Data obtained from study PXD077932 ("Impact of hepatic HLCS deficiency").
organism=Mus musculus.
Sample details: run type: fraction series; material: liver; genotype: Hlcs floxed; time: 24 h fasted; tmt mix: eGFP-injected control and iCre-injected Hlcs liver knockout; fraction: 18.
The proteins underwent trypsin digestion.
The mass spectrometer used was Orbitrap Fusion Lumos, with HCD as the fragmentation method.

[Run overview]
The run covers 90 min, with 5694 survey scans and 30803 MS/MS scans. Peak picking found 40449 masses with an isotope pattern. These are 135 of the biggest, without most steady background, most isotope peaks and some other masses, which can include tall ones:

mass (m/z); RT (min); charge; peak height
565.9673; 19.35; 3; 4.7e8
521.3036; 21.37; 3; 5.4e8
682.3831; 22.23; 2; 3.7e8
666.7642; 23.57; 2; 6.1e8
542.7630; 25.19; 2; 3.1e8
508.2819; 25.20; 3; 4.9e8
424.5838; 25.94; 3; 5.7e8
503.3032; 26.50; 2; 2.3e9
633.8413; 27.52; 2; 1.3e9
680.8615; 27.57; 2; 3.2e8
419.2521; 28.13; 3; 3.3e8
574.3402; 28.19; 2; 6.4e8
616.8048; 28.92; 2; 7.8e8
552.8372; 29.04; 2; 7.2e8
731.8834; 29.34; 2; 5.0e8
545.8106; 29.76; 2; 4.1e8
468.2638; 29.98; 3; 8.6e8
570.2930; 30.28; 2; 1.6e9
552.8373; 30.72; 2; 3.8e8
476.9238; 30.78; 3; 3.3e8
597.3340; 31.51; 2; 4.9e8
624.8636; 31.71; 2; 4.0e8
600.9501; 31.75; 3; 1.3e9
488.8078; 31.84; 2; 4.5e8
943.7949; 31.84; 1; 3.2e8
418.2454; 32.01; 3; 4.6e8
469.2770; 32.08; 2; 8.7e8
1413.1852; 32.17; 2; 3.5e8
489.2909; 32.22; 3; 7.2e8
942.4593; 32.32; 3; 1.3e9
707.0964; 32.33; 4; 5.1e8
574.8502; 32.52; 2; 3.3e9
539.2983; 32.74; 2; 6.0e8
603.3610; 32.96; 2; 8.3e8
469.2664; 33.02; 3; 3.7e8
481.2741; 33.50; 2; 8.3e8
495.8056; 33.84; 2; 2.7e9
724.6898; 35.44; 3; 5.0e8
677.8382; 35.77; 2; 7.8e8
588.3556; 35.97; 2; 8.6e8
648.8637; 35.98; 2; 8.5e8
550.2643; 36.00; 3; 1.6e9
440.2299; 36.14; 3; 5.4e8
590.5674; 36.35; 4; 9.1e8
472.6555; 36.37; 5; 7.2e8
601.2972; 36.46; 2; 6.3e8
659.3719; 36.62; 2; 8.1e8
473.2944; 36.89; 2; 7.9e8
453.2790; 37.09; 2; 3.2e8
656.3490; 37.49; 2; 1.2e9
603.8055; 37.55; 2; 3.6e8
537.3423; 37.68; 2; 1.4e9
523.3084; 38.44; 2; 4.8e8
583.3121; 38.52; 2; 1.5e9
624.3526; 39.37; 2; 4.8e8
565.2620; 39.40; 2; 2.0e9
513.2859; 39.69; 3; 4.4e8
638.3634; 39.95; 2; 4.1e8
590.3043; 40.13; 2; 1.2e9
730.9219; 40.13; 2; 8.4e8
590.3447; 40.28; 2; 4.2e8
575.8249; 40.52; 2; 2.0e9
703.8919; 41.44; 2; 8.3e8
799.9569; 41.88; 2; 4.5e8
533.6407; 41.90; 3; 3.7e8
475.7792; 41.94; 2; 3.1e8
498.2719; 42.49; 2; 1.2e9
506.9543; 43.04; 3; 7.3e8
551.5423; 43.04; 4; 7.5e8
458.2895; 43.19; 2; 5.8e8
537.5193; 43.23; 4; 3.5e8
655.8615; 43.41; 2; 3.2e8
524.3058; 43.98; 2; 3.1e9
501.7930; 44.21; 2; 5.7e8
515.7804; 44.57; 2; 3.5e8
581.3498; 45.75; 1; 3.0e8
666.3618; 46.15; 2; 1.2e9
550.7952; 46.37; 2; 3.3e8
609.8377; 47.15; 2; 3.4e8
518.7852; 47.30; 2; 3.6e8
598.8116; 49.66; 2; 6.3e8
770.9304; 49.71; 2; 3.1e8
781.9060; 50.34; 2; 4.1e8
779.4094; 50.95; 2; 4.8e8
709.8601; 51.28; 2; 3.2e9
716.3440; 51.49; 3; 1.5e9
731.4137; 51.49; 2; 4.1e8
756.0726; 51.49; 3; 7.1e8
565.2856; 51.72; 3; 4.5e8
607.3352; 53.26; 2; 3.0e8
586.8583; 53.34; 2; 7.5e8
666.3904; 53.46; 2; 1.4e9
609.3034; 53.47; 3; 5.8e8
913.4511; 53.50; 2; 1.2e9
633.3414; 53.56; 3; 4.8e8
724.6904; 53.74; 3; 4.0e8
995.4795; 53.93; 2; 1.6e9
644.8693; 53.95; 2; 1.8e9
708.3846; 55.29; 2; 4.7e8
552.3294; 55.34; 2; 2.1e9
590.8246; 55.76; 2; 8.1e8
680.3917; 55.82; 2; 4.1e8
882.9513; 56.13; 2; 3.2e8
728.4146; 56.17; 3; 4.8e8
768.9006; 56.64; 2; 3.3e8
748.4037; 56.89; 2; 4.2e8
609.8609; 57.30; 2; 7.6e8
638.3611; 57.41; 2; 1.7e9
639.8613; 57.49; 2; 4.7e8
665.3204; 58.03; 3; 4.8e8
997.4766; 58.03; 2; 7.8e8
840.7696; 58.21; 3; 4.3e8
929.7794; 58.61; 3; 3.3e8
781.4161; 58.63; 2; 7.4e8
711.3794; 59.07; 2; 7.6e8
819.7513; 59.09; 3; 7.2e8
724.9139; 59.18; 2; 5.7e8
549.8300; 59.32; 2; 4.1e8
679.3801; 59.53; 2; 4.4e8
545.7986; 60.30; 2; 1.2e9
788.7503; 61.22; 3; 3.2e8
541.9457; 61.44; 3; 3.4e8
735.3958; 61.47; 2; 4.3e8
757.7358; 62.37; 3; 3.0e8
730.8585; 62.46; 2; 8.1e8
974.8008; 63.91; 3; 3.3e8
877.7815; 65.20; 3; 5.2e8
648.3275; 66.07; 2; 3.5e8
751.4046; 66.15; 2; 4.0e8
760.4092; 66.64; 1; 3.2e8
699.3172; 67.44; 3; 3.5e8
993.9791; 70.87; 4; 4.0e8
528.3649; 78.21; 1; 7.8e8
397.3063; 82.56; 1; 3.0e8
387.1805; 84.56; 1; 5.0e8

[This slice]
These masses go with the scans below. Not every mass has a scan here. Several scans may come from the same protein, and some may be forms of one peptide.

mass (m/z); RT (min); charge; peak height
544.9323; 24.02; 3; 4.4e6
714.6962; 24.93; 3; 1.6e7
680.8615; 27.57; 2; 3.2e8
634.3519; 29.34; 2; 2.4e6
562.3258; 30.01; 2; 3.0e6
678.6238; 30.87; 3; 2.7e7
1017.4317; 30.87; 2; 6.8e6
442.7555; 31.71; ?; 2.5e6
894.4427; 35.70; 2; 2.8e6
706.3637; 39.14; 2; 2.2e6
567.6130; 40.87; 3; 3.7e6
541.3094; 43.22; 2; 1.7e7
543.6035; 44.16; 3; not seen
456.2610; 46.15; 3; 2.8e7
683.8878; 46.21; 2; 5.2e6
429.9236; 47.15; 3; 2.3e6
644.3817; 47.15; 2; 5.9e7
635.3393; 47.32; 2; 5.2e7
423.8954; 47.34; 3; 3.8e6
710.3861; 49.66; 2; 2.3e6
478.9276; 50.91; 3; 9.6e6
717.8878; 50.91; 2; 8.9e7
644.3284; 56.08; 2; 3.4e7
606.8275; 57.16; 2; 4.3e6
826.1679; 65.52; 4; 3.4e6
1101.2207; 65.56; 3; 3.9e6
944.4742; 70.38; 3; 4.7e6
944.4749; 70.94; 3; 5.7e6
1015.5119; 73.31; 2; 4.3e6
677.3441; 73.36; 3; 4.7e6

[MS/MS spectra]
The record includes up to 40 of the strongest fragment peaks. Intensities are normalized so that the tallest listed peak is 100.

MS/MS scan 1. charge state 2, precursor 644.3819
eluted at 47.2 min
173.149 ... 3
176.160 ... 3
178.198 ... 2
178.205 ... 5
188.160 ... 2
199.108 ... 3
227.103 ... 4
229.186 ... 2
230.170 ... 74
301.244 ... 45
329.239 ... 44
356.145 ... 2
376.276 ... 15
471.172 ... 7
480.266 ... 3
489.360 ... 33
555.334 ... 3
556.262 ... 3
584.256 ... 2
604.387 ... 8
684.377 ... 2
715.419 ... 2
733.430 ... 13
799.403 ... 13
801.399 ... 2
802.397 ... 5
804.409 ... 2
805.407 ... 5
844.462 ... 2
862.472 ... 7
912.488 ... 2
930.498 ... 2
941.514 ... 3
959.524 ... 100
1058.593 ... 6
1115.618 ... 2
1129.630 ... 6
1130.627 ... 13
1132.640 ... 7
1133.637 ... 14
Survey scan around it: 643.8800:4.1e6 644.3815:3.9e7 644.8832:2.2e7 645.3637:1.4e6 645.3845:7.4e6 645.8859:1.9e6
Match: (tmt)-VPEEDLK(tmt) (99%)
Source protein: T-complex protein 1 subunit eta (Cct7, P80313)
Fragment ions: {"376.28": "y1", "489.36": "y2", "604.39": "y3", "733.43": "y4", "862.47": "y5", "959.52": "y6", "480.27": "y6^2+", "329.24": "b1", "555.33": "b3", "684.38": "b4", "799.40": "b5", "912.49": "b6", "715.42": "y4-H2O", "844.46": "y5-H2O", "941.51": "y6-H2O", "301.24": "a1", "199.11": "internal PE-CO", "227.10": "internal PE", "356.15": "internal PEE", "471.17": "internal PEED", "584.26": "internal PEEDL", "230.17": "intact tag"}

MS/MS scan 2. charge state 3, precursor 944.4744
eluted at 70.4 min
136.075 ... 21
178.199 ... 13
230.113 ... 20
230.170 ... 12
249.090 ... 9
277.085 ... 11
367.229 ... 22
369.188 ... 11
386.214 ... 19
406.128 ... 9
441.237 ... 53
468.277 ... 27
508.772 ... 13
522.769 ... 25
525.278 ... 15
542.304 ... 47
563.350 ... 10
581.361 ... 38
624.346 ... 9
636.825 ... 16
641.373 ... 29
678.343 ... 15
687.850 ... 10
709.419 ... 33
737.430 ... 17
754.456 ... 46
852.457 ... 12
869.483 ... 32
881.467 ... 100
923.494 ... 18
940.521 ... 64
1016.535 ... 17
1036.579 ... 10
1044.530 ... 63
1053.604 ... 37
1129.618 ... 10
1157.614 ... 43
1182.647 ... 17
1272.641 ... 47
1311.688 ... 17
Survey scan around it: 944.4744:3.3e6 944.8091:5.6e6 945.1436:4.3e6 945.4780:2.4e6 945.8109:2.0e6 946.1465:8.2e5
Match: (tmt)-HTIQGDYIDTM(ox)EEIADLVGVRPN (99%)
Source protein: Flavin-containing monooxygenase 5 (Fmo5, P97872)
Fragment ions: {"230.11": "y2", "386.21": "y3", "542.30": "y5", "641.37": "y6", "754.46": "y7", "869.48": "y8", "940.52": "y9", "1053.60": "y10", "1182.65": "y11", "1311.69": "y12", "367.23": "b1", "468.28": "b2", "581.36": "b3", "709.42": "b4", "881.47": "b6", "441.24": "b6^2+", "1044.53": "b7", "522.77": "b7^2+", "1157.61": "b8", "1272.64": "b9", "636.83": "b9^2+", "369.19": "y3-NH3", "525.28": "y5-NH3", "624.35": "y6-NH3", "737.43": "y7-NH3", "852.46": "y8-NH3", "923.49": "y9-NH3", "1036.58": "y10-NH3", "563.35": "b3-H2O", "678.34": "b10-H2O^2+", "1016.54": "a7", "1129.62": "a8", "249.09": "internal TM(ox)", "277.09": "internal M(ox)E", "406.13": "internal M(ox)EE", "136.08": "immonium Y", "230.17": "intact tag"}

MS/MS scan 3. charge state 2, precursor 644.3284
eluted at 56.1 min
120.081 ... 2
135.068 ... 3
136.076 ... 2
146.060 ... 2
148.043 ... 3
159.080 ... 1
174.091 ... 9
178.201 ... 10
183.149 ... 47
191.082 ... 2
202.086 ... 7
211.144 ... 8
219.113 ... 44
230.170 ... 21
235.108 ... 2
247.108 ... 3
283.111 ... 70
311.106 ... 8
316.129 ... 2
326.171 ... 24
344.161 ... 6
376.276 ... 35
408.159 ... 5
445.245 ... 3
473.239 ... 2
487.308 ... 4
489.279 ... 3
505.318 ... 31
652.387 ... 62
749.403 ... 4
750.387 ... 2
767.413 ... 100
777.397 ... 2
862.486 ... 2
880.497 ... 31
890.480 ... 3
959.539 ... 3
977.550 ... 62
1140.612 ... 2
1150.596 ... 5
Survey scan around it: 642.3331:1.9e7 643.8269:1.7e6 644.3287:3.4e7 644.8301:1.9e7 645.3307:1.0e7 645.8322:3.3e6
Match: M(ox)YPIDFEK(tmt) (99%)
Source protein: Ubiquitin-like modifier-activating enzyme 1 (Uba1, Q02053) (or a close relative)
Fragment ions: {"376.28": "y1", "505.32": "y2", "652.39": "y3", "767.41": "y4", "880.50": "y5", "977.55": "y6", "489.28": "y6^2+", "1140.61": "y7", "311.11": "b2", "408.16": "b3", "487.31": "y2-H2O", "749.40": "y4-H2O", "750.39": "y4-NH3", "862.49": "y5-H2O", "959.54": "y6-H2O", "247.11": "b2-CH4SO", "344.16": "b3-CH4SO", "283.11": "a2", "183.15": "internal PI-CO", "211.14": "internal PI", "326.17": "internal PID", "473.24": "internal PIDF", "120.08": "immonium F", "136.08": "immonium Y", "230.17": "intact tag"}

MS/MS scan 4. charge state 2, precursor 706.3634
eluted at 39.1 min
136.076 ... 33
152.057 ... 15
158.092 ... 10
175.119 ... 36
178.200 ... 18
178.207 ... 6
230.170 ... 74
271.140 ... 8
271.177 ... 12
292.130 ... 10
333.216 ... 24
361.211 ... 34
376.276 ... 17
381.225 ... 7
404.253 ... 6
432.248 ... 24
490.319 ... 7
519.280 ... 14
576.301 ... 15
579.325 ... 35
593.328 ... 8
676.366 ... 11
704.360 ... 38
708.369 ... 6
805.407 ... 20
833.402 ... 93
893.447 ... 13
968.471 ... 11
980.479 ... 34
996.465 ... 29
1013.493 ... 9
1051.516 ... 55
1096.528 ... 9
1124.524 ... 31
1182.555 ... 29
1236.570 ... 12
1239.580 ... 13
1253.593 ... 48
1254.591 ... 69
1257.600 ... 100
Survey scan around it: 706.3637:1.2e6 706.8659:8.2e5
Match: (tmt)-MASGQEYQIR (99%)
Source protein: 7-alpha-hydroxycholest-4-en-3-one 12-alpha-hydroxylase (Cyp8b1, O88962)
Fragment ions: {"175.12": "y1", "579.33": "y4", "708.37": "y5", "893.45": "y7", "980.48": "y8", "1051.52": "y9", "361.21": "b1", "432.25": "b2", "519.28": "b3", "576.30": "b4", "704.36": "b5", "833.40": "b6", "996.47": "b7", "1124.52": "b8", "158.09": "y1-NH3", "271.18": "y2-NH3", "333.22": "a1", "404.25": "a2", "676.37": "a5", "805.41": "a6", "968.47": "a7", "1096.53": "a8", "292.13": "internal YQ", "136.08": "immonium Y", "230.17": "intact tag"}

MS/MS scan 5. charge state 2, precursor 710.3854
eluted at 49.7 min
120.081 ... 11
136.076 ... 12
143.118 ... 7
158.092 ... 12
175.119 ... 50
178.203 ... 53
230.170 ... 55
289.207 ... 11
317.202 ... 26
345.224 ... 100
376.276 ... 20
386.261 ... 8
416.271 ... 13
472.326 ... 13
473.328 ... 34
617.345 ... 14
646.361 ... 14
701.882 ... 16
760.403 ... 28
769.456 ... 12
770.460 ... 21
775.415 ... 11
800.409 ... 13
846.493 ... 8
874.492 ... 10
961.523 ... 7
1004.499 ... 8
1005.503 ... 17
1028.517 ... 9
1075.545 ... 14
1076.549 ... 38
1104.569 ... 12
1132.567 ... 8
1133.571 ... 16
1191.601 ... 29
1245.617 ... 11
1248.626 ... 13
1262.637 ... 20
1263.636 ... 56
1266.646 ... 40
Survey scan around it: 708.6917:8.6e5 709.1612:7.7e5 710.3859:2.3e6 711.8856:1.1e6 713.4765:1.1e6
Match: (tmt)-SVTENLSDGLR (99%)
Source protein: ATP-binding cassette sub-family B member 10, mitochondrial (Abcb10, Q9JI39)
Fragment ions: {"175.12": "y1", "345.22": "y3", "1004.50": "y9", "317.20": "b1", "416.27": "b2", "646.36": "b4", "760.40": "b5", "1075.55": "b8", "1132.57": "b9", "158.09": "y1-NH3", "289.21": "a1", "1104.57": "a9", "230.17": "intact tag"}

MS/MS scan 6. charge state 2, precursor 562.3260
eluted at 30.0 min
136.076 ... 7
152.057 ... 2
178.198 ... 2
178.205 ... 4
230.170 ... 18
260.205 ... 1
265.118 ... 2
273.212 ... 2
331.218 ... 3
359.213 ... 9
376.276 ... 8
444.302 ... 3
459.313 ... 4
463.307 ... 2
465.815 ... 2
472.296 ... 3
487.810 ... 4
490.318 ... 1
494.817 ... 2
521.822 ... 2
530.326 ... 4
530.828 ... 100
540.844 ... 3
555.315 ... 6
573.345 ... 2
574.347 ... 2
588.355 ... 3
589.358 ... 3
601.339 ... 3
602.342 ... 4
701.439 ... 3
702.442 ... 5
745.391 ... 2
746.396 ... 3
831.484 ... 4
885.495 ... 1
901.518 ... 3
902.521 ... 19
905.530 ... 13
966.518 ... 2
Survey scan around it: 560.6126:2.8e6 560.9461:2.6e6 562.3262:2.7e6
Match: unidentified

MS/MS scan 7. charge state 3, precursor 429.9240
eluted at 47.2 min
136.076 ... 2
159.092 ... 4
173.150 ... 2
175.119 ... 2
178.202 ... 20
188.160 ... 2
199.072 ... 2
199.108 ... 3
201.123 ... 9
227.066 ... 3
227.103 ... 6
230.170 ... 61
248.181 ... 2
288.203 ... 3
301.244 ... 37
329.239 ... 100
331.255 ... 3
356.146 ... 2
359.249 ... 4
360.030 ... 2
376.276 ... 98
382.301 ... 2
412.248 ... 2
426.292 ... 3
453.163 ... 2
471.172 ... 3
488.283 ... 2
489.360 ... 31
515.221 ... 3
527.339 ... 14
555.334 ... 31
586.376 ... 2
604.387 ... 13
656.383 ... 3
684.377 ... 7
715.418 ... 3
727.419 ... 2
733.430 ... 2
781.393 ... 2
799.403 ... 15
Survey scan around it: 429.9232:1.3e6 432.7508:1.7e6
Same neutral mass as scan 1, in a different charge state and at about the same time. The peaks in common include that scan's b1, b3, b4, b5, y1, y2, y3 and y4.
Match: (tmt)-VPEEDLK(tmt) (99%)
Source protein: T-complex protein 1 subunit eta (Cct7, P80313)
Fragment ions: {"376.28": "y1", "489.36": "y2", "604.39": "y3", "733.43": "y4", "329.24": "b1", "426.29": "b2", "555.33": "b3", "684.38": "b4", "799.40": "b5", "359.25": "y1-NH3", "586.38": "y3-H2O", "715.42": "y4-H2O", "781.39": "b5-H2O", "301.24": "a1", "527.34": "a3", "656.38": "a4", "199.11": "internal PE-CO", "227.10": "internal PE", "356.15": "internal PEE", "471.17": "internal PEED", "230.17": "intact tag"}

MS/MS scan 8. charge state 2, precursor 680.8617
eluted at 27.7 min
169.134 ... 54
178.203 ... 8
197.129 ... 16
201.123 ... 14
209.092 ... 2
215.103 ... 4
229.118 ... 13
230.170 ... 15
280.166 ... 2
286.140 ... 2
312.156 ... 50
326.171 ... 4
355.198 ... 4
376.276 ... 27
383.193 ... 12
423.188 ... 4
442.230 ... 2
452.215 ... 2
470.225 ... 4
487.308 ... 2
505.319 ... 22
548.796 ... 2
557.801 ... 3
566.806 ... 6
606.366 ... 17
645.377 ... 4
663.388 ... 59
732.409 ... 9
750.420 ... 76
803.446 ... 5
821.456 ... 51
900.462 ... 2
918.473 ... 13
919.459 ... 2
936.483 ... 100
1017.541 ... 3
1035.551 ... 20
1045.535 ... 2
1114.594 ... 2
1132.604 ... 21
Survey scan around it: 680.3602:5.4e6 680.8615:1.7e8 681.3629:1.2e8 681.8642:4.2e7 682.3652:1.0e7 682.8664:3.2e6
Match: none found

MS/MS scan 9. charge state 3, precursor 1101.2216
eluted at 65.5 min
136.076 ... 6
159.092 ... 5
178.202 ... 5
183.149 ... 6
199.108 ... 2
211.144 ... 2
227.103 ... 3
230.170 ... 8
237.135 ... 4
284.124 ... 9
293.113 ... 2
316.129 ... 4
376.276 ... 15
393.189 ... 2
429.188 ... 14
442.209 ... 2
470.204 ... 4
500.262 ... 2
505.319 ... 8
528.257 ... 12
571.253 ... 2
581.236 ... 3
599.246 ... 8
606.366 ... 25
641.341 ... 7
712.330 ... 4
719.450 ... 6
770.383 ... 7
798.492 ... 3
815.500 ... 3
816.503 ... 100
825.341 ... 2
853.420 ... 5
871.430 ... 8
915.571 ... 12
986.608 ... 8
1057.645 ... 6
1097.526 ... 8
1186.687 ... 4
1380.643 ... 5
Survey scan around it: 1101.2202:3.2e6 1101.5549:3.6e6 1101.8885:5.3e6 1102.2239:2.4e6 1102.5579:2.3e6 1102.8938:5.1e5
Match: YQHVIETPEPGEWELSGYEAAVPITEK(tmt) (99%)
Source protein: Glucokinase regulatory protein (Gckr, Q91X44)
Fragment ions: {"376.28": "y1", "505.32": "y2", "606.37": "y3", "719.45": "y4", "816.50": "y5", "915.57": "y6", "986.61": "y7", "1057.65": "y8", "1186.69": "y9", "429.19": "b3", "528.26": "b4", "641.34": "b5", "770.38": "b6", "871.43": "b7", "1097.53": "b9", "1380.64": "b12", "798.49": "y5-H2O", "853.42": "b7-H2O", "500.26": "a4", "183.15": "internal PI-CO", "199.11": "internal TP", "211.14": "internal PI", "227.10": "internal PE", "237.14": "internal HV", "284.12": "internal EPG", "293.11": "internal YE", "316.13": "internal EW", "470.20": "internal PGEW", "599.25": "internal PGEWE", "712.33": "internal PGEWEL", "136.08": "immonium Y", "159.09": "immonium W", "230.17": "intact tag"}

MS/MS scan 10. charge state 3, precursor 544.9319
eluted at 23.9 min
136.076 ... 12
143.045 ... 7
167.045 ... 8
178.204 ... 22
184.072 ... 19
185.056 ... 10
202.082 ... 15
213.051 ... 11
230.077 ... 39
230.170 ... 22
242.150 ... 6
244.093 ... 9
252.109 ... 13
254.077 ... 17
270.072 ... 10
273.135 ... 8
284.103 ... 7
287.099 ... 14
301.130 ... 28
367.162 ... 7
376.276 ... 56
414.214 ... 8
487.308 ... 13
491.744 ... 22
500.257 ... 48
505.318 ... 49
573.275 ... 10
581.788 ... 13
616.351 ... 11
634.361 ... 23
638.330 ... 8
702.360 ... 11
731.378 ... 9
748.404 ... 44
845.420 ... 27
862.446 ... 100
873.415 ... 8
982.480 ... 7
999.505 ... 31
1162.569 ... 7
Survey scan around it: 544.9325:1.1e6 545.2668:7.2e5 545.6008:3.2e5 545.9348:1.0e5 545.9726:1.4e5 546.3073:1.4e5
Match: NDGALYHNNEEK(tmt) (99%)
Source protein: SPRY domain-containing protein 7 (Spryd7, Q3TFQ1)
Fragment ions: {"376.28": "y1", "505.32": "y2", "634.36": "y3", "748.40": "y4", "862.45": "y5", "999.51": "y6", "500.26": "y6^2+", "1162.57": "y7", "581.79": "y7^2+", "638.33": "y8^2+", "702.36": "y10^2+", "230.08": "b2", "287.10": "b3", "487.31": "y2-H2O", "616.35": "y3-H2O", "731.38": "y4-NH3", "845.42": "y5-NH3", "982.48": "y6-NH3", "491.74": "y6-NH3^2+", "573.28": "y7-NH3^2+", "213.05": "b2-NH3", "270.07": "b3-NH3", "202.08": "a2", "242.15": "internal GAL", "244.09": "internal NE", "252.11": "internal HN", "273.14": "internal YH-CO", "301.13": "internal YH", "414.21": "internal LYH", "136.08": "immonium Y", "230.17": "intact tag"}

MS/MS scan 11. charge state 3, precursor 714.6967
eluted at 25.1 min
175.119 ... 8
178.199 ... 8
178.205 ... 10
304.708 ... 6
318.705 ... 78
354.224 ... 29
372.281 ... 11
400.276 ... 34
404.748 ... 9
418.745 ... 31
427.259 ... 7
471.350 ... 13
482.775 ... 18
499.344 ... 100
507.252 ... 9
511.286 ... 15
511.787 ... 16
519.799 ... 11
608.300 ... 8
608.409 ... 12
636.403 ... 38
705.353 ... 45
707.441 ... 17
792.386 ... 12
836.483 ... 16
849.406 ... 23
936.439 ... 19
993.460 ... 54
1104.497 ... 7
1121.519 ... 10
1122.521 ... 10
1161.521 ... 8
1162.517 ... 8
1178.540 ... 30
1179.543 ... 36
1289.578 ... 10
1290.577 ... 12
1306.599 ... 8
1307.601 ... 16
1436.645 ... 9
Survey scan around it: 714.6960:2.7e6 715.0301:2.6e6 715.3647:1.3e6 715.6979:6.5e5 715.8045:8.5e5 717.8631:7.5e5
Match: (tmt)-GLVHAEQGQGSGSPTGSSTR (99%)
Source protein: Mitochondrial potassium channel (Ccdc51, Q3URS9)
Fragment ions: {"175.12": "y1", "507.25": "y5", "608.30": "y6", "705.35": "y7", "792.39": "y8", "849.41": "y9", "936.44": "y10", "993.46": "y11", "1121.52": "y12", "1178.54": "y13", "1306.60": "y14", "400.28": "b2", "499.34": "b3", "636.40": "b4", "318.71": "b4^2+", "707.44": "b5", "354.22": "b5^2+", "836.48": "b6", "418.75": "b6^2+", "482.78": "b7^2+", "511.29": "b8^2+", "1104.50": "y12-NH3", "1161.52": "y13-NH3", "1289.58": "y14-NH3", "372.28": "a2", "471.35": "a3", "608.41": "a4", "511.79": "b8^2+ isotope", "1122.52": "y12 isotope", "1162.52": "y13-NH3 isotope", "1179.54": "y13 isotope", "1290.58": "y14-NH3 isotope"}

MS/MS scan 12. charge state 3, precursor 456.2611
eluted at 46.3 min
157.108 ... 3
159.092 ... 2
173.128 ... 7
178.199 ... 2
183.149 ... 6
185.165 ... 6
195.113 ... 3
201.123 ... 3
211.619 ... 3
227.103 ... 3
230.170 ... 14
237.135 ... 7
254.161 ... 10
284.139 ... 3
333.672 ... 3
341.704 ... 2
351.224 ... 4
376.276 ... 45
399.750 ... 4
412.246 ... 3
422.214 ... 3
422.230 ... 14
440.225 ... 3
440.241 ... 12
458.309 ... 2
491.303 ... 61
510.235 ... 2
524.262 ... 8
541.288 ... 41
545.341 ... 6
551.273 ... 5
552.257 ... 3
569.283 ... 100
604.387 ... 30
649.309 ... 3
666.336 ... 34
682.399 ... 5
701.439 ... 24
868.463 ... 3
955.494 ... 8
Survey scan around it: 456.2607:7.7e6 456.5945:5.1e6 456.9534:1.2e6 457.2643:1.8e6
Match: RPWEPPLDK(tmt) (99%)
Source protein: 7-alpha-hydroxycholest-4-en-3-one 12-alpha-hydroxylase (Cyp8b1, O88962)
Fragment ions: {"376.28": "y1", "491.30": "y2", "604.39": "y3", "701.44": "y4", "351.22": "y4^2+", "399.75": "y5^2+", "254.16": "b2", "440.24": "b3", "569.28": "b4", "666.34": "b5", "333.67": "b5^2+", "237.14": "b2-NH3", "422.23": "b3-H2O", "211.62": "b3-H2O^2+", "551.27": "b4-H2O", "552.26": "b4-NH3", "649.31": "b5-NH3", "412.25": "a3", "541.29": "a4", "195.11": "internal PP", "227.10": "internal EP", "284.14": "internal PW", "510.24": "internal PWEP", "159.09": "immonium W", "230.17": "intact tag"}

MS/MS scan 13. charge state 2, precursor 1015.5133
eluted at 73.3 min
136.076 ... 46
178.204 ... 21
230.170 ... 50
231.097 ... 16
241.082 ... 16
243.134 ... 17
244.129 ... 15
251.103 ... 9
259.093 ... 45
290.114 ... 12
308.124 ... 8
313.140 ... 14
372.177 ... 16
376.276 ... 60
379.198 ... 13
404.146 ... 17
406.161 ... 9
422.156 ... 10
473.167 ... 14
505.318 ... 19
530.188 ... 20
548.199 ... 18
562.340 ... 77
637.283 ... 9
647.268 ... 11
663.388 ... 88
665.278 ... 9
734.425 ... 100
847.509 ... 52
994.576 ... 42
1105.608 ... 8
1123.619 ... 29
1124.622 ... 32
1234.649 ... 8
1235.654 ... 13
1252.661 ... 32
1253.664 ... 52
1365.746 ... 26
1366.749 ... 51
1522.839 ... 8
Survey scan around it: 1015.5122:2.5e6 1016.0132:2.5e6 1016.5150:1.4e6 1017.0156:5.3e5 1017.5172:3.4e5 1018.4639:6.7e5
Match: EEYSGVIEEFLATGEK(tmt) (99%)
Source protein: Aminopeptidase B (Rnpep, Q8VCT3)
Fragment ions: {"376.28": "y1", "505.32": "y2", "562.34": "y3", "663.39": "y4", "734.43": "y5", "847.51": "y6", "994.58": "y7", "1123.62": "y8", "1252.66": "y9", "1365.75": "y10", "259.09": "b2", "422.16": "b3", "665.28": "b6", "1105.61": "y8-H2O", "1234.65": "y9-H2O", "241.08": "b2-H2O", "404.15": "b3-H2O", "548.20": "b5-H2O", "647.27": "b6-H2O", "231.10": "a2", "637.28": "a6", "243.13": "internal IE", "244.13": "internal SGV", "251.10": "internal YS", "290.11": "internal YSG-H2O", "308.12": "internal YSG", "372.18": "internal IEE", "406.16": "internal EEF", "136.08": "immonium Y", "230.17": "intact tag", "1124.62": "y8 isotope"}

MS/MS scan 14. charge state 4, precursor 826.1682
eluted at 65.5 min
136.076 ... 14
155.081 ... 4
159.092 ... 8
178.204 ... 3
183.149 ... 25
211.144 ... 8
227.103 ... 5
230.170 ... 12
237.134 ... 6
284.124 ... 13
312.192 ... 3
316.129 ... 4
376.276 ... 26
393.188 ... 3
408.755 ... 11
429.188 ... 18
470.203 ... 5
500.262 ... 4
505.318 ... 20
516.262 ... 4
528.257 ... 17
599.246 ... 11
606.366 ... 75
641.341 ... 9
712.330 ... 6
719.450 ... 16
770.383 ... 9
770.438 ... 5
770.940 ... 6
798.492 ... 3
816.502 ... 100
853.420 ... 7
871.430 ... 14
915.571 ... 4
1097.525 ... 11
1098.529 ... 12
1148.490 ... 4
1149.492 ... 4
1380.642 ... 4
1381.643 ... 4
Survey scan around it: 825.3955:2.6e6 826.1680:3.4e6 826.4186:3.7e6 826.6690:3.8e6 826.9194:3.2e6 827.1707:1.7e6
Same neutral mass as scan 9, in a different charge state and at about the same time. Recurring here: that scan's b9, b12, y1, y2, y3, y4, y5 and y6.
Match: YQHVIETPEPGEWELSGYEAAVPITEK(tmt) (99%)
Source protein: Glucokinase regulatory protein (Gckr, Q91X44)
Fragment ions: {"376.28": "y1", "505.32": "y2", "606.37": "y3", "719.45": "y4", "816.50": "y5", "408.76": "y5^2+", "915.57": "y6", "429.19": "b3", "528.26": "b4", "641.34": "b5", "770.38": "b6", "871.43": "b7", "1097.53": "b9", "1380.64": "b12", "798.49": "y5-H2O", "853.42": "b7-H2O", "500.26": "a4", "155.08": "internal PG", "183.15": "internal PI-CO", "211.14": "internal PI", "227.10": "internal PE", "237.13": "internal HV", "284.12": "internal EPG", "312.19": "internal PIT", "316.13": "internal EW", "470.20": "internal PGEW", "599.25": "internal PGEWE", "712.33": "internal PGEWEL", "136.08": "immonium Y", "159.09": "immonium W", "230.17": "intact tag", "1098.53": "b9 isotope", "1381.64": "b12 isotope"}

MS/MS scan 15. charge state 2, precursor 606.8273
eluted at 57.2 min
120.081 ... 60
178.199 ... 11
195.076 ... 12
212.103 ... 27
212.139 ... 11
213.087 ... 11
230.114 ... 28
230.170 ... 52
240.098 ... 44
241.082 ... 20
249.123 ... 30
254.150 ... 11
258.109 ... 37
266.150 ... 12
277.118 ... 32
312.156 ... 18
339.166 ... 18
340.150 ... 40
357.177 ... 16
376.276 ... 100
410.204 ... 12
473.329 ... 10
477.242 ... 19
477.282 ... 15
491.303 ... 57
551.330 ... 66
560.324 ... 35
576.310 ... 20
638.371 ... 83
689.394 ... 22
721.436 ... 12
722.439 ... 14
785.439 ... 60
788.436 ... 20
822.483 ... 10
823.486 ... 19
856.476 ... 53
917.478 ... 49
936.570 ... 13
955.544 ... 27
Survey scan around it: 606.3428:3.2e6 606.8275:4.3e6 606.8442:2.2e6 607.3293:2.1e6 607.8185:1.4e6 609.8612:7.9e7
Match: QEVAFFDK(tmt) (99%)
Source protein: ATP-binding cassette sub-family B member 10, mitochondrial (Abcb10, Q9JI39)
Fragment ions: {"376.28": "y1", "491.30": "y2", "638.37": "y3", "785.44": "y4", "856.48": "y5", "955.54": "y6", "258.11": "b2", "357.18": "b3", "240.10": "b2-H2O", "241.08": "b2-NH3", "339.17": "b3-H2O", "340.15": "b3-NH3", "410.20": "b4-H2O", "230.11": "a2", "120.08": "immonium F", "230.17": "intact tag"}

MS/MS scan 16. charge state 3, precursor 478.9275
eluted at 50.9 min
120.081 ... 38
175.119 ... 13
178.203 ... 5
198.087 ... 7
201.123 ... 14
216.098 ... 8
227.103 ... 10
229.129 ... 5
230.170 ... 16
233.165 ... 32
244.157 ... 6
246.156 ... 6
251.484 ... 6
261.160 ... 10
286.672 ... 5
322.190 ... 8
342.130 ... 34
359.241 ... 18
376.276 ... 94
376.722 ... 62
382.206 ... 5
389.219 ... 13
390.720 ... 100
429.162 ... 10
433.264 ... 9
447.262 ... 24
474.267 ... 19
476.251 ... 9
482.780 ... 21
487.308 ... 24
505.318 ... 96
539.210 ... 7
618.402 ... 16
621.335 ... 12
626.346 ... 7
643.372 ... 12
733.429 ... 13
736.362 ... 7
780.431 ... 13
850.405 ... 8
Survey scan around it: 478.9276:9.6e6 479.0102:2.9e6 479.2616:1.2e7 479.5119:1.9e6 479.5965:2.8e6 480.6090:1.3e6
Match: FIQSPEDLEK(tmt) (99%)
Source protein: Glutathione S-transferase A1 (Gsta1, P13745) (or a close relative)
Fragment ions: {"376.28": "y1", "505.32": "y2", "618.40": "y3", "733.43": "y4", "261.16": "b2", "389.22": "b3", "476.25": "b4", "487.31": "y2-H2O", "244.16": "y2-H2O^2+", "233.17": "a2", "198.09": "internal QS-H2O", "216.10": "internal QS", "227.10": "internal PE", "342.13": "internal PED", "429.16": "internal SPED", "120.08": "immonium F", "230.17": "intact tag"}

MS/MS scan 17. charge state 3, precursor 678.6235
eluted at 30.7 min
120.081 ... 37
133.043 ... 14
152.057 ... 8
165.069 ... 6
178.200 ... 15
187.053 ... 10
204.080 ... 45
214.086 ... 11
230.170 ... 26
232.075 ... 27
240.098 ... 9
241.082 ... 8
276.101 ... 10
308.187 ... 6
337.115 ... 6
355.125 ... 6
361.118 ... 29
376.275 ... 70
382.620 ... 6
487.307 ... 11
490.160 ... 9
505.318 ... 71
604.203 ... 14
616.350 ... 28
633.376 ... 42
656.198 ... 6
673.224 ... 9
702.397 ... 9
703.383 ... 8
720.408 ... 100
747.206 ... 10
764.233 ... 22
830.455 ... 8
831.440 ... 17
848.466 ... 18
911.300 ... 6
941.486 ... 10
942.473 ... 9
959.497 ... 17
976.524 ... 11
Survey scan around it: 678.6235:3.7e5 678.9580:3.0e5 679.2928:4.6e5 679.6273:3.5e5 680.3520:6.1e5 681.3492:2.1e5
Match: C(cam)AEENC(cam)FM(ox)QQSQEK(tmt) (99%)
Source protein: Complement C3 (C3, P01027)
Fragment ions: {"376.28": "y1", "505.32": "y2", "633.38": "y3", "720.41": "y4", "848.47": "y5", "976.52": "y6", "232.08": "b2", "361.12": "b3", "490.16": "b4", "604.20": "b5", "764.23": "b6", "911.30": "b7", "487.31": "y2-H2O", "616.35": "y3-NH3", "308.19": "y3-H2O^2+", "702.40": "y4-H2O", "703.38": "y4-NH3", "830.46": "y5-H2O", "831.44": "y5-NH3", "959.50": "y6-NH3", "747.21": "b6-NH3", "133.04": "a1", "204.08": "a2", "276.10": "internal M(ox)Q", "120.08": "immonium F", "230.17": "intact tag"}

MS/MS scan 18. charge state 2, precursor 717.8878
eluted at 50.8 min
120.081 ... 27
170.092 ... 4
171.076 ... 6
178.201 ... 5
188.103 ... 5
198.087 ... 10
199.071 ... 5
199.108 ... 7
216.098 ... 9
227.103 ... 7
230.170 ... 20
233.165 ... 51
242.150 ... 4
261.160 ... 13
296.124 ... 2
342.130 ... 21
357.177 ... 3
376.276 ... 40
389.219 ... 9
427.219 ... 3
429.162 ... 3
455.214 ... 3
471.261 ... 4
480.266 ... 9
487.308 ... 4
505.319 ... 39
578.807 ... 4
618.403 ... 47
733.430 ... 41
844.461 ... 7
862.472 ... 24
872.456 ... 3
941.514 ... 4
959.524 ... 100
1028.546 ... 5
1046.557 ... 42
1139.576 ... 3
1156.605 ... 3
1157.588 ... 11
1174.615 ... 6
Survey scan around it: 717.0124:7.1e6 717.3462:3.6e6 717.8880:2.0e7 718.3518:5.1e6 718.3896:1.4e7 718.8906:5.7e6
Same neutral mass as scan 16, in a different charge state and at about the same time. The peaks in common include that scan's b2, b3, y1, y2, y3 and y4.
Match: FIQSPEDLEK(tmt) (99%)
Source protein: Glutathione S-transferase A1 (Gsta1, P13745) (or a close relative)
Fragment ions: {"376.28": "y1", "505.32": "y2", "618.40": "y3", "733.43": "y4", "862.47": "y5", "959.52": "y6", "480.27": "y6^2+", "1046.56": "y7", "1174.62": "y8", "261.16": "b2", "389.22": "b3", "487.31": "y2-H2O", "844.46": "y5-H2O", "941.51": "y6-H2O", "471.26": "y6-H2O^2+", "1028.55": "y7-H2O", "1156.61": "y8-H2O", "1157.59": "y8-NH3", "578.81": "y8-H2O^2+", "233.17": "a2", "188.10": "internal QS-CO", "198.09": "internal QS-H2O", "199.11": "internal PE-CO", "216.10": "internal QS", "227.10": "internal PE", "242.15": "internal IQ", "342.13": "internal PED", "429.16": "internal SPED", "455.21": "internal PEDL", "120.08": "immonium F", "230.17": "intact tag"}

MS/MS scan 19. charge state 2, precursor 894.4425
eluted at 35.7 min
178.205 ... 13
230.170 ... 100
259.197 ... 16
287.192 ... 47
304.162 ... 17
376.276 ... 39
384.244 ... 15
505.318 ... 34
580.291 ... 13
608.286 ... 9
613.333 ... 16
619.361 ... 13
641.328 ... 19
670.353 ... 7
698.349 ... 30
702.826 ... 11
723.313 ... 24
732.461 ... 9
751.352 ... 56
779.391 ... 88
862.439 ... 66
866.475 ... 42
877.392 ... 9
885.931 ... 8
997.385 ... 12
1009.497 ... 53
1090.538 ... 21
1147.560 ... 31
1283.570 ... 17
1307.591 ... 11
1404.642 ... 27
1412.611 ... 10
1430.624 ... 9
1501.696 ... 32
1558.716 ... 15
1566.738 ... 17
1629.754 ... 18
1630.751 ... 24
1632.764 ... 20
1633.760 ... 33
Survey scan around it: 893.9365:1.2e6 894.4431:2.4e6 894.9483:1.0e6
Match: (tmt)-GPPC(cam)GPVN(deam)C(cam)NEK(tmt) (99%)
Source protein: Proteasome activator complex subunit 1 (Psme1, P97371)
Fragment ions: {"376.28": "y1", "505.32": "y2", "619.36": "y3", "779.39": "y4", "1090.54": "y7", "1147.56": "y8", "1307.59": "y9", "1404.64": "y10", "702.83": "y10^2+", "1501.70": "y11", "751.35": "y11^2+", "287.19": "b1", "384.24": "b2", "641.33": "b4", "698.35": "b5", "1009.50": "b8", "1283.57": "b10", "1412.61": "b11", "877.39": "y5-NH3", "259.20": "a1", "613.33": "a4", "670.35": "a5", "885.93": "parent-NH3^2+", "608.29": "internal PPC(cam)GPV", "230.17": "intact tag"}

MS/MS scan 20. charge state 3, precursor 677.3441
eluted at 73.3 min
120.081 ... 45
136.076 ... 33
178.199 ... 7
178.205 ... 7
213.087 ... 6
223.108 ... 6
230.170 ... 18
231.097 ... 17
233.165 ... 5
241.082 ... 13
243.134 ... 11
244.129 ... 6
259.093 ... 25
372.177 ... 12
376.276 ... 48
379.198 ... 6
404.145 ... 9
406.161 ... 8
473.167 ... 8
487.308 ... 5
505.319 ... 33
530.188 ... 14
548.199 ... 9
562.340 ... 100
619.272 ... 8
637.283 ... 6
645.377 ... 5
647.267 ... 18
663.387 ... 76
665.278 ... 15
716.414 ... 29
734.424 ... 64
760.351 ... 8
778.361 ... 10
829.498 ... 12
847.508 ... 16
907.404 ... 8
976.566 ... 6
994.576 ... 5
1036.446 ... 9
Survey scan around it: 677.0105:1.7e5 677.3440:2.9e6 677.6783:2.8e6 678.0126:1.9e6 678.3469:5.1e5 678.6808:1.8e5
Same neutral mass as scan 13, at another charge and at about the same time. The peaks in common include that scan's b6, y1, y2, y3, y4, y5, y6 and y7.
Match: EEYSGVIEEFLATGEK(tmt) (99%)
Source protein: Aminopeptidase B (Rnpep, Q8VCT3)
Fragment ions: {"376.28": "y1", "505.32": "y2", "562.34": "y3", "663.39": "y4", "734.42": "y5", "847.51": "y6", "994.58": "y7", "259.09": "b2", "665.28": "b6", "778.36": "b7", "907.40": "b8", "1036.45": "b9", "487.31": "y2-H2O", "645.38": "y4-H2O", "716.41": "y5-H2O", "829.50": "y6-H2O", "976.57": "y7-H2O", "241.08": "b2-H2O", "404.15": "b3-H2O", "548.20": "b5-H2O", "647.27": "b6-H2O", "760.35": "b7-H2O", "231.10": "a2", "637.28": "a6", "243.13": "internal IE", "244.13": "internal SGV", "372.18": "internal IEE", "406.16": "internal EEF", "120.08": "immonium F", "136.08": "immonium Y", "230.17": "intact tag"}

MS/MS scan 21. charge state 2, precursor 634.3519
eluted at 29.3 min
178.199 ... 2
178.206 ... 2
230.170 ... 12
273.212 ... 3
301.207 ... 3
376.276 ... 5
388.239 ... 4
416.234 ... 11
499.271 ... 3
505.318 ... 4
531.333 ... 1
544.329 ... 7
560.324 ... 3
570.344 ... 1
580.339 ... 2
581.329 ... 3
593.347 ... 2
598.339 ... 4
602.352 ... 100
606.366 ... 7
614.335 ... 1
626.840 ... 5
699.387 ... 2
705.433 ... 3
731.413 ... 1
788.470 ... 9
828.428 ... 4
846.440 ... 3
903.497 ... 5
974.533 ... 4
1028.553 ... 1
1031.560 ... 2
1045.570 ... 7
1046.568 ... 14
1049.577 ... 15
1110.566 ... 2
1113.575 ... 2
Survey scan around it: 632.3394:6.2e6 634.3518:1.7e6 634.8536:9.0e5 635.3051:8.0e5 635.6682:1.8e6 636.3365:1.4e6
Match: (tmt)-ADM(ox)VTEK(tmt) (99%)
Source protein: Signal transducer and transcription activator 6 (Stat6, P52633)
Fragment ions: {"376.28": "y1", "505.32": "y2", "606.37": "y3", "705.43": "y4", "301.21": "b1", "416.23": "b2", "788.47": "y5-CH4SO", "903.50": "y6-CH4SO", "499.27": "b3-CH4SO", "598.34": "b4-CH4SO", "699.39": "b5-CH4SO", "828.43": "b6-CH4SO", "273.21": "a1", "388.24": "a2", "602.35": "parent-CH4SO^2+", "230.17": "intact tag"}

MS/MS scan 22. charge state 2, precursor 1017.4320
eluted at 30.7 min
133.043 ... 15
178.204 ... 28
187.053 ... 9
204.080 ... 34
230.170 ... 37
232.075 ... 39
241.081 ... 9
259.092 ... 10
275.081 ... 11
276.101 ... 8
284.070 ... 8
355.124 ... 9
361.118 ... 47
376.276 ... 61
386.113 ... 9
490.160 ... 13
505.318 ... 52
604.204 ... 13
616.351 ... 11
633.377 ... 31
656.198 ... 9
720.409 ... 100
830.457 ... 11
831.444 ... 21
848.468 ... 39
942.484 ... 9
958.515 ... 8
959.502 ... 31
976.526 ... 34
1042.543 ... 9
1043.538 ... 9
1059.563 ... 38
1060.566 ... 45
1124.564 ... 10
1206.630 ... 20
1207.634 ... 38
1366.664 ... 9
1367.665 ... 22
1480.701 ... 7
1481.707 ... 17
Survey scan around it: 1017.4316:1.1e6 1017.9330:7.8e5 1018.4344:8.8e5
The same neutral mass as scan 17, in a different charge state and at about the same time. Shared peaks include scan 17's b4, b5, y1, y2, y3, y4, y5 and y6.
Match: C(cam)AEENC(cam)FM(ox)QQSQEK(tmt) (99%)
Source protein: Complement C3 (C3, P01027)
Fragment ions: {"376.28": "y1", "505.32": "y2", "633.38": "y3", "720.41": "y4", "848.47": "y5", "976.53": "y6", "232.08": "b2", "361.12": "b3", "490.16": "b4", "604.20": "b5", "616.35": "y3-NH3", "830.46": "y5-H2O", "831.44": "y5-NH3", "958.52": "y6-H2O", "959.50": "y6-NH3", "1059.56": "y7-CH4SO", "1206.63": "y8-CH4SO", "1366.66": "y9-CH4SO", "1480.70": "y10-CH4SO", "133.04": "a1", "204.08": "a2", "241.08": "internal EE-H2O", "259.09": "internal EE", "275.08": "internal NC(cam)", "276.10": "internal M(ox)Q", "230.17": "intact tag", "1060.57": "y7-CH4SO isotope"}

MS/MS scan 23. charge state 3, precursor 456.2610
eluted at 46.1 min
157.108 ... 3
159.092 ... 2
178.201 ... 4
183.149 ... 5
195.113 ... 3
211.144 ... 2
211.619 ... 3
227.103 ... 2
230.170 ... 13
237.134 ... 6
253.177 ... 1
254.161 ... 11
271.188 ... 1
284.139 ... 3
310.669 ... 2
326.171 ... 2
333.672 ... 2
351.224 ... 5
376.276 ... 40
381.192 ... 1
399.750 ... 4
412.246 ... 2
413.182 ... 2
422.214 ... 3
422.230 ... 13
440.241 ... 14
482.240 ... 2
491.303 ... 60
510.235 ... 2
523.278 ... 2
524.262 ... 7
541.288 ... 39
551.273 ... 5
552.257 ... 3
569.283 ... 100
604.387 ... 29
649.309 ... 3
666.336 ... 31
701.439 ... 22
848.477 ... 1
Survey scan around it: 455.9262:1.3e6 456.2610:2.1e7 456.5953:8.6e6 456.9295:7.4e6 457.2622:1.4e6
Same precursor as scan 12 and at about the same time. Shared peaks include that scan's b5, b5^2+, y1, y2, y3, y4, y4^2+ and y5^2+.
Match: RPWEPPLDK(tmt) (99%)
Source protein: 7-alpha-hydroxycholest-4-en-3-one 12-alpha-hydroxylase (Cyp8b1, O88962)
Fragment ions: {"376.28": "y1", "491.30": "y2", "604.39": "y3", "701.44": "y4", "351.22": "y4^2+", "399.75": "y5^2+", "254.16": "b2", "440.24": "b3", "569.28": "b4", "666.34": "b5", "333.67": "b5^2+", "237.13": "b2-NH3", "422.23": "b3-H2O", "211.62": "b3-H2O^2+", "551.27": "b4-H2O", "552.26": "b4-NH3", "649.31": "b5-NH3", "412.25": "a3", "541.29": "a4", "183.15": "internal PL-CO", "195.11": "internal PP", "211.14": "internal PL", "227.10": "internal EP", "284.14": "internal PW", "326.17": "internal PLD", "413.18": "internal PWE", "510.24": "internal PWEP", "159.09": "immonium W", "230.17": "intact tag"}

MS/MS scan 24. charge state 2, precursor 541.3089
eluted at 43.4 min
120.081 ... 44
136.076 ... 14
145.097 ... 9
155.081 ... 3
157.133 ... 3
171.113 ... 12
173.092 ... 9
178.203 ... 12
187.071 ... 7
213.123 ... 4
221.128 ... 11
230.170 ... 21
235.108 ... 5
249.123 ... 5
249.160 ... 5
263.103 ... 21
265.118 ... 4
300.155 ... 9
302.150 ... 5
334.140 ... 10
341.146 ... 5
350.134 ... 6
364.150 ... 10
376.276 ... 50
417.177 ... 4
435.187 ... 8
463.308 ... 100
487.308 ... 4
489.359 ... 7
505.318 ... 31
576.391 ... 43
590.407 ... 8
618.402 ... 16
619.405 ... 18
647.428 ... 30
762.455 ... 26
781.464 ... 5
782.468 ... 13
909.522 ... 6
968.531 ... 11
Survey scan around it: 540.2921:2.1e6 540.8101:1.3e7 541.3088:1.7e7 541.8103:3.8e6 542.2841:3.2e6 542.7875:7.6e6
Match: ATFDAISK(tmt) (99%)
Source protein: Small ribosomal subunit protein uS5 (Rps2, P25444)
Fragment ions: {"376.28": "y1", "463.31": "y2", "576.39": "y3", "647.43": "y4", "762.46": "y5", "909.52": "y6", "173.09": "b2", "435.19": "b4", "155.08": "b2-H2O", "302.15": "b3-H2O", "417.18": "b4-H2O", "145.10": "a2", "187.07": "internal DA", "221.13": "internal TF-CO", "235.11": "internal FD-CO", "249.12": "internal TF", "263.10": "internal FD", "300.16": "internal DAI", "334.14": "internal FDA", "364.15": "internal TFD", "120.08": "immonium F", "230.17": "intact tag"}

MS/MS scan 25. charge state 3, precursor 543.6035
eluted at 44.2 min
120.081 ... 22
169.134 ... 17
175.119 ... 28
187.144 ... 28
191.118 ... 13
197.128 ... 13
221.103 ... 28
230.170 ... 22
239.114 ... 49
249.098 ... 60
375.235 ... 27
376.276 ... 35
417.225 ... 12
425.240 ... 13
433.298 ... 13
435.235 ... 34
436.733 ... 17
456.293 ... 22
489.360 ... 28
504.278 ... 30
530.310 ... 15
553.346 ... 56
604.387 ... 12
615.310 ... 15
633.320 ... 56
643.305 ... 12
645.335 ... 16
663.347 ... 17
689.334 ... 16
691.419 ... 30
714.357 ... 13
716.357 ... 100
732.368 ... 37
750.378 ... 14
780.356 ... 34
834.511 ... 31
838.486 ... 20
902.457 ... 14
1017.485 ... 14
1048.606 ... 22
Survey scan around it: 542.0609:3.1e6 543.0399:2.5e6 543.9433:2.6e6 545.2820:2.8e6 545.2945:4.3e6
Match: HTPVLDSVM(ox)EESLR (99%)
Source protein: 7-alpha-hydroxycholest-4-en-3-one 12-alpha-hydroxylase (Cyp8b1, O88962)
Fragment ions: {"175.12": "y1", "375.24": "y3", "504.28": "y4", "633.32": "y5", "780.36": "y6", "239.11": "b2", "435.24": "b4", "663.35": "b6", "750.38": "b7", "615.31": "y5-H2O", "716.36": "y6-CH4SO", "902.46": "y8-CH4SO", "1017.49": "y9-CH4SO", "221.10": "b2-H2O", "417.23": "b4-H2O", "530.31": "b5-H2O", "645.34": "b6-H2O", "732.37": "b7-H2O", "425.24": "internal PVLD"}

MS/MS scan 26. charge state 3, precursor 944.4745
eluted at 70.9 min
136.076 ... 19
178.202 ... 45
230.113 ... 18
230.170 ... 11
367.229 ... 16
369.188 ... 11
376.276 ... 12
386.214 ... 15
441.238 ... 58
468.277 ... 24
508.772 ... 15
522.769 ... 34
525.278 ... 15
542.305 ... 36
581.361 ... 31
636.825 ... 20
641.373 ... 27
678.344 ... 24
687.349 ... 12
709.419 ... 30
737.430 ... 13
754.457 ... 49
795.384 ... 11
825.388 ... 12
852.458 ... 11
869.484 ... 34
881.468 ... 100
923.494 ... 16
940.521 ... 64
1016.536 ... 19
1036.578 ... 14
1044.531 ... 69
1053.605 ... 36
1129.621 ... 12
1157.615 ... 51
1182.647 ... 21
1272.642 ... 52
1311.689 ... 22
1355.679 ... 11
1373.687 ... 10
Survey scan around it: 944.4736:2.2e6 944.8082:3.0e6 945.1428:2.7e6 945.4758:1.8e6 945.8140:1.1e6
The same precursor as scan 2 and at about the same time. Recurring here: scan 2's y5, y6, y7, y8, y9, y10, y11 and y12.
Match: (tmt)-HTIQGDYIDTM(ox)EEIADLVGVRPN (99%)
Source protein: Flavin-containing monooxygenase 5 (Fmo5, P97872)
Fragment ions: {"230.11": "y2", "386.21": "y3", "542.31": "y5", "641.37": "y6", "754.46": "y7", "869.48": "y8", "940.52": "y9", "1053.61": "y10", "1182.65": "y11", "1311.69": "y12", "367.23": "b1", "468.28": "b2", "581.36": "b3", "709.42": "b4", "881.47": "b6", "441.24": "b6^2+", "1044.53": "b7", "522.77": "b7^2+", "1157.62": "b8", "1272.64": "b9", "636.83": "b9^2+", "1373.69": "b10", "687.35": "b10^2+", "825.39": "b12^2+", "369.19": "y3-NH3", "525.28": "y5-NH3", "737.43": "y7-NH3", "852.46": "y8-NH3", "923.49": "y9-NH3", "1036.58": "y10-NH3", "1355.68": "b10-H2O", "678.34": "b10-H2O^2+", "1016.54": "a7", "1129.62": "a8", "136.08": "immonium Y", "230.17": "intact tag"}

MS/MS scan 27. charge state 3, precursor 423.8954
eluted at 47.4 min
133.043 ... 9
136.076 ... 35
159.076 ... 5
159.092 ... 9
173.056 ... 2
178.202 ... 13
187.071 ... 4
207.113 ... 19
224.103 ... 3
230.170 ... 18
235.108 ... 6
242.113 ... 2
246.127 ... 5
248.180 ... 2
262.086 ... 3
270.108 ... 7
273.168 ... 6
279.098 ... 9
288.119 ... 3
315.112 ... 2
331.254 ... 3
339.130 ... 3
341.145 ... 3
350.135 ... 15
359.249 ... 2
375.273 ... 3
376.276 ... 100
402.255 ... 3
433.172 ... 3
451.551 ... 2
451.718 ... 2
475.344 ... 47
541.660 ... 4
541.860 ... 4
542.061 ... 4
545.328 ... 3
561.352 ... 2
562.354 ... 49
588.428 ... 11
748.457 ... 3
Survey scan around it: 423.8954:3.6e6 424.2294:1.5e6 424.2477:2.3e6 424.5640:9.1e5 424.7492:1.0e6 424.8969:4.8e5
Match: AYDATC(cam)LVK(tmt) (99%)
Source protein: S-formylglutathione hydrolase (Esd, Q9R0P3)
Fragment ions: {"376.28": "y1", "475.34": "y2", "588.43": "y3", "748.46": "y4", "235.11": "b2", "350.14": "b3", "359.25": "y1-NH3", "207.11": "a2", "159.08": "internal DA-CO", "187.07": "internal DA", "262.09": "internal TC(cam)", "270.11": "internal DAT-H2O", "279.10": "internal YD", "288.12": "internal DAT", "133.04": "immonium C(cam)", "136.08": "immonium Y", "230.17": "intact tag"}

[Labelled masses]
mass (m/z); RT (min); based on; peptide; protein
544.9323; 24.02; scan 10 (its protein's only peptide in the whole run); NDGALYHNNEEK(tmt); Spryd7 (rests on one peptide)
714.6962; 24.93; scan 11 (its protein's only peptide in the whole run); (tmt)-GLVHAEQGQGSGSPTGSSTR; Ccdc51 (rests on one peptide)
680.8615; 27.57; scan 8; unknown; -
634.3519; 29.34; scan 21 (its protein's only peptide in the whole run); (tmt)-ADM(ox)VTEK(tmt); Stat6 (rests on one peptide)
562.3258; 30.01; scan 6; unknown; -
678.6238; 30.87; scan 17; C(cam)AEENC(cam)FM(ox)QQSQEK(tmt); C3
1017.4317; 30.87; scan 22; C(cam)AEENC(cam)FM(ox)QQSQEK(tmt); C3
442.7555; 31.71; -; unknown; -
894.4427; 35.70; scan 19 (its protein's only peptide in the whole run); (tmt)-GPPC(cam)GPVN(deam)C(cam)NEK(tmt); Psme1 (rests on one peptide)
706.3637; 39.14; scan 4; (tmt)-MASGQEYQIR; Cyp8b1
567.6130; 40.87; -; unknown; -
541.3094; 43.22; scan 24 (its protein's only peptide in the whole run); ATFDAISK(tmt); Rps2 (rests on one peptide)
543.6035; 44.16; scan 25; HTPVLDSVM(ox)EESLR; Cyp8b1
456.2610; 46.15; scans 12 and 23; RPWEPPLDK(tmt); Cyp8b1
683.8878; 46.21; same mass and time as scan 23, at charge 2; RPWEPPLDK(tmt); Cyp8b1
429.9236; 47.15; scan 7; (tmt)-VPEEDLK(tmt); Cct7
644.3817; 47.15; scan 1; (tmt)-VPEEDLK(tmt); Cct7
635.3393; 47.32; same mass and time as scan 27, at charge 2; AYDATC(cam)LVK(tmt); Esd
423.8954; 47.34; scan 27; AYDATC(cam)LVK(tmt); Esd
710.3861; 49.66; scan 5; (tmt)-SVTENLSDGLR; Abcb10
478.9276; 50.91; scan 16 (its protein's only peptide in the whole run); FIQSPEDLEK(tmt); Gsta1 (or a close relative) (rests on one peptide)
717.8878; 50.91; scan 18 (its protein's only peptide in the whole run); FIQSPEDLEK(tmt); Gsta1 (or a close relative) (rests on one peptide)
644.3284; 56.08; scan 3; M(ox)YPIDFEK(tmt); Uba1 (or a close relative)
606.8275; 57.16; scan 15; QEVAFFDK(tmt); Abcb10
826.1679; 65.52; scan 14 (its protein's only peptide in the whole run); YQHVIETPEPGEWELSGYEAAVPITEK(tmt); Gckr (rests on one peptide)
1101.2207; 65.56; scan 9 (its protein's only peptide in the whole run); YQHVIETPEPGEWELSGYEAAVPITEK(tmt); Gckr (rests on one peptide)
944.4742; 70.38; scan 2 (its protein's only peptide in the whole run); (tmt)-HTIQGDYIDTM(ox)EEIADLVGVRPN; Fmo5 (rests on one peptide)
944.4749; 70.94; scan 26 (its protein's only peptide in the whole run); (tmt)-HTIQGDYIDTM(ox)EEIADLVGVRPN; Fmo5 (rests on one peptide)
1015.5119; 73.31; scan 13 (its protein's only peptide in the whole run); EEYSGVIEEFLATGEK(tmt); Rnpep (rests on one peptide)
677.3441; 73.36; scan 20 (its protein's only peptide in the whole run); EEYSGVIEEFLATGEK(tmt); Rnpep (rests on one peptide)

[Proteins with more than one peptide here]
- Scans 4, 12, 23 and 25: 3 peptides of 7-alpha-hydroxycholest-4-en-3-one 12-alpha-hydroxylase (Cyp8b1, O88962). These scans cover residues 28-36, 335-348 and 367-376 of its 500 residues.
- Scans 5 and 15: 2 peptides of ATP-binding cassette sub-family B member 10, mitochondrial (Abcb10, Q9JI39). These scans cover residues 223-230 and 250-260 of its 715 residues.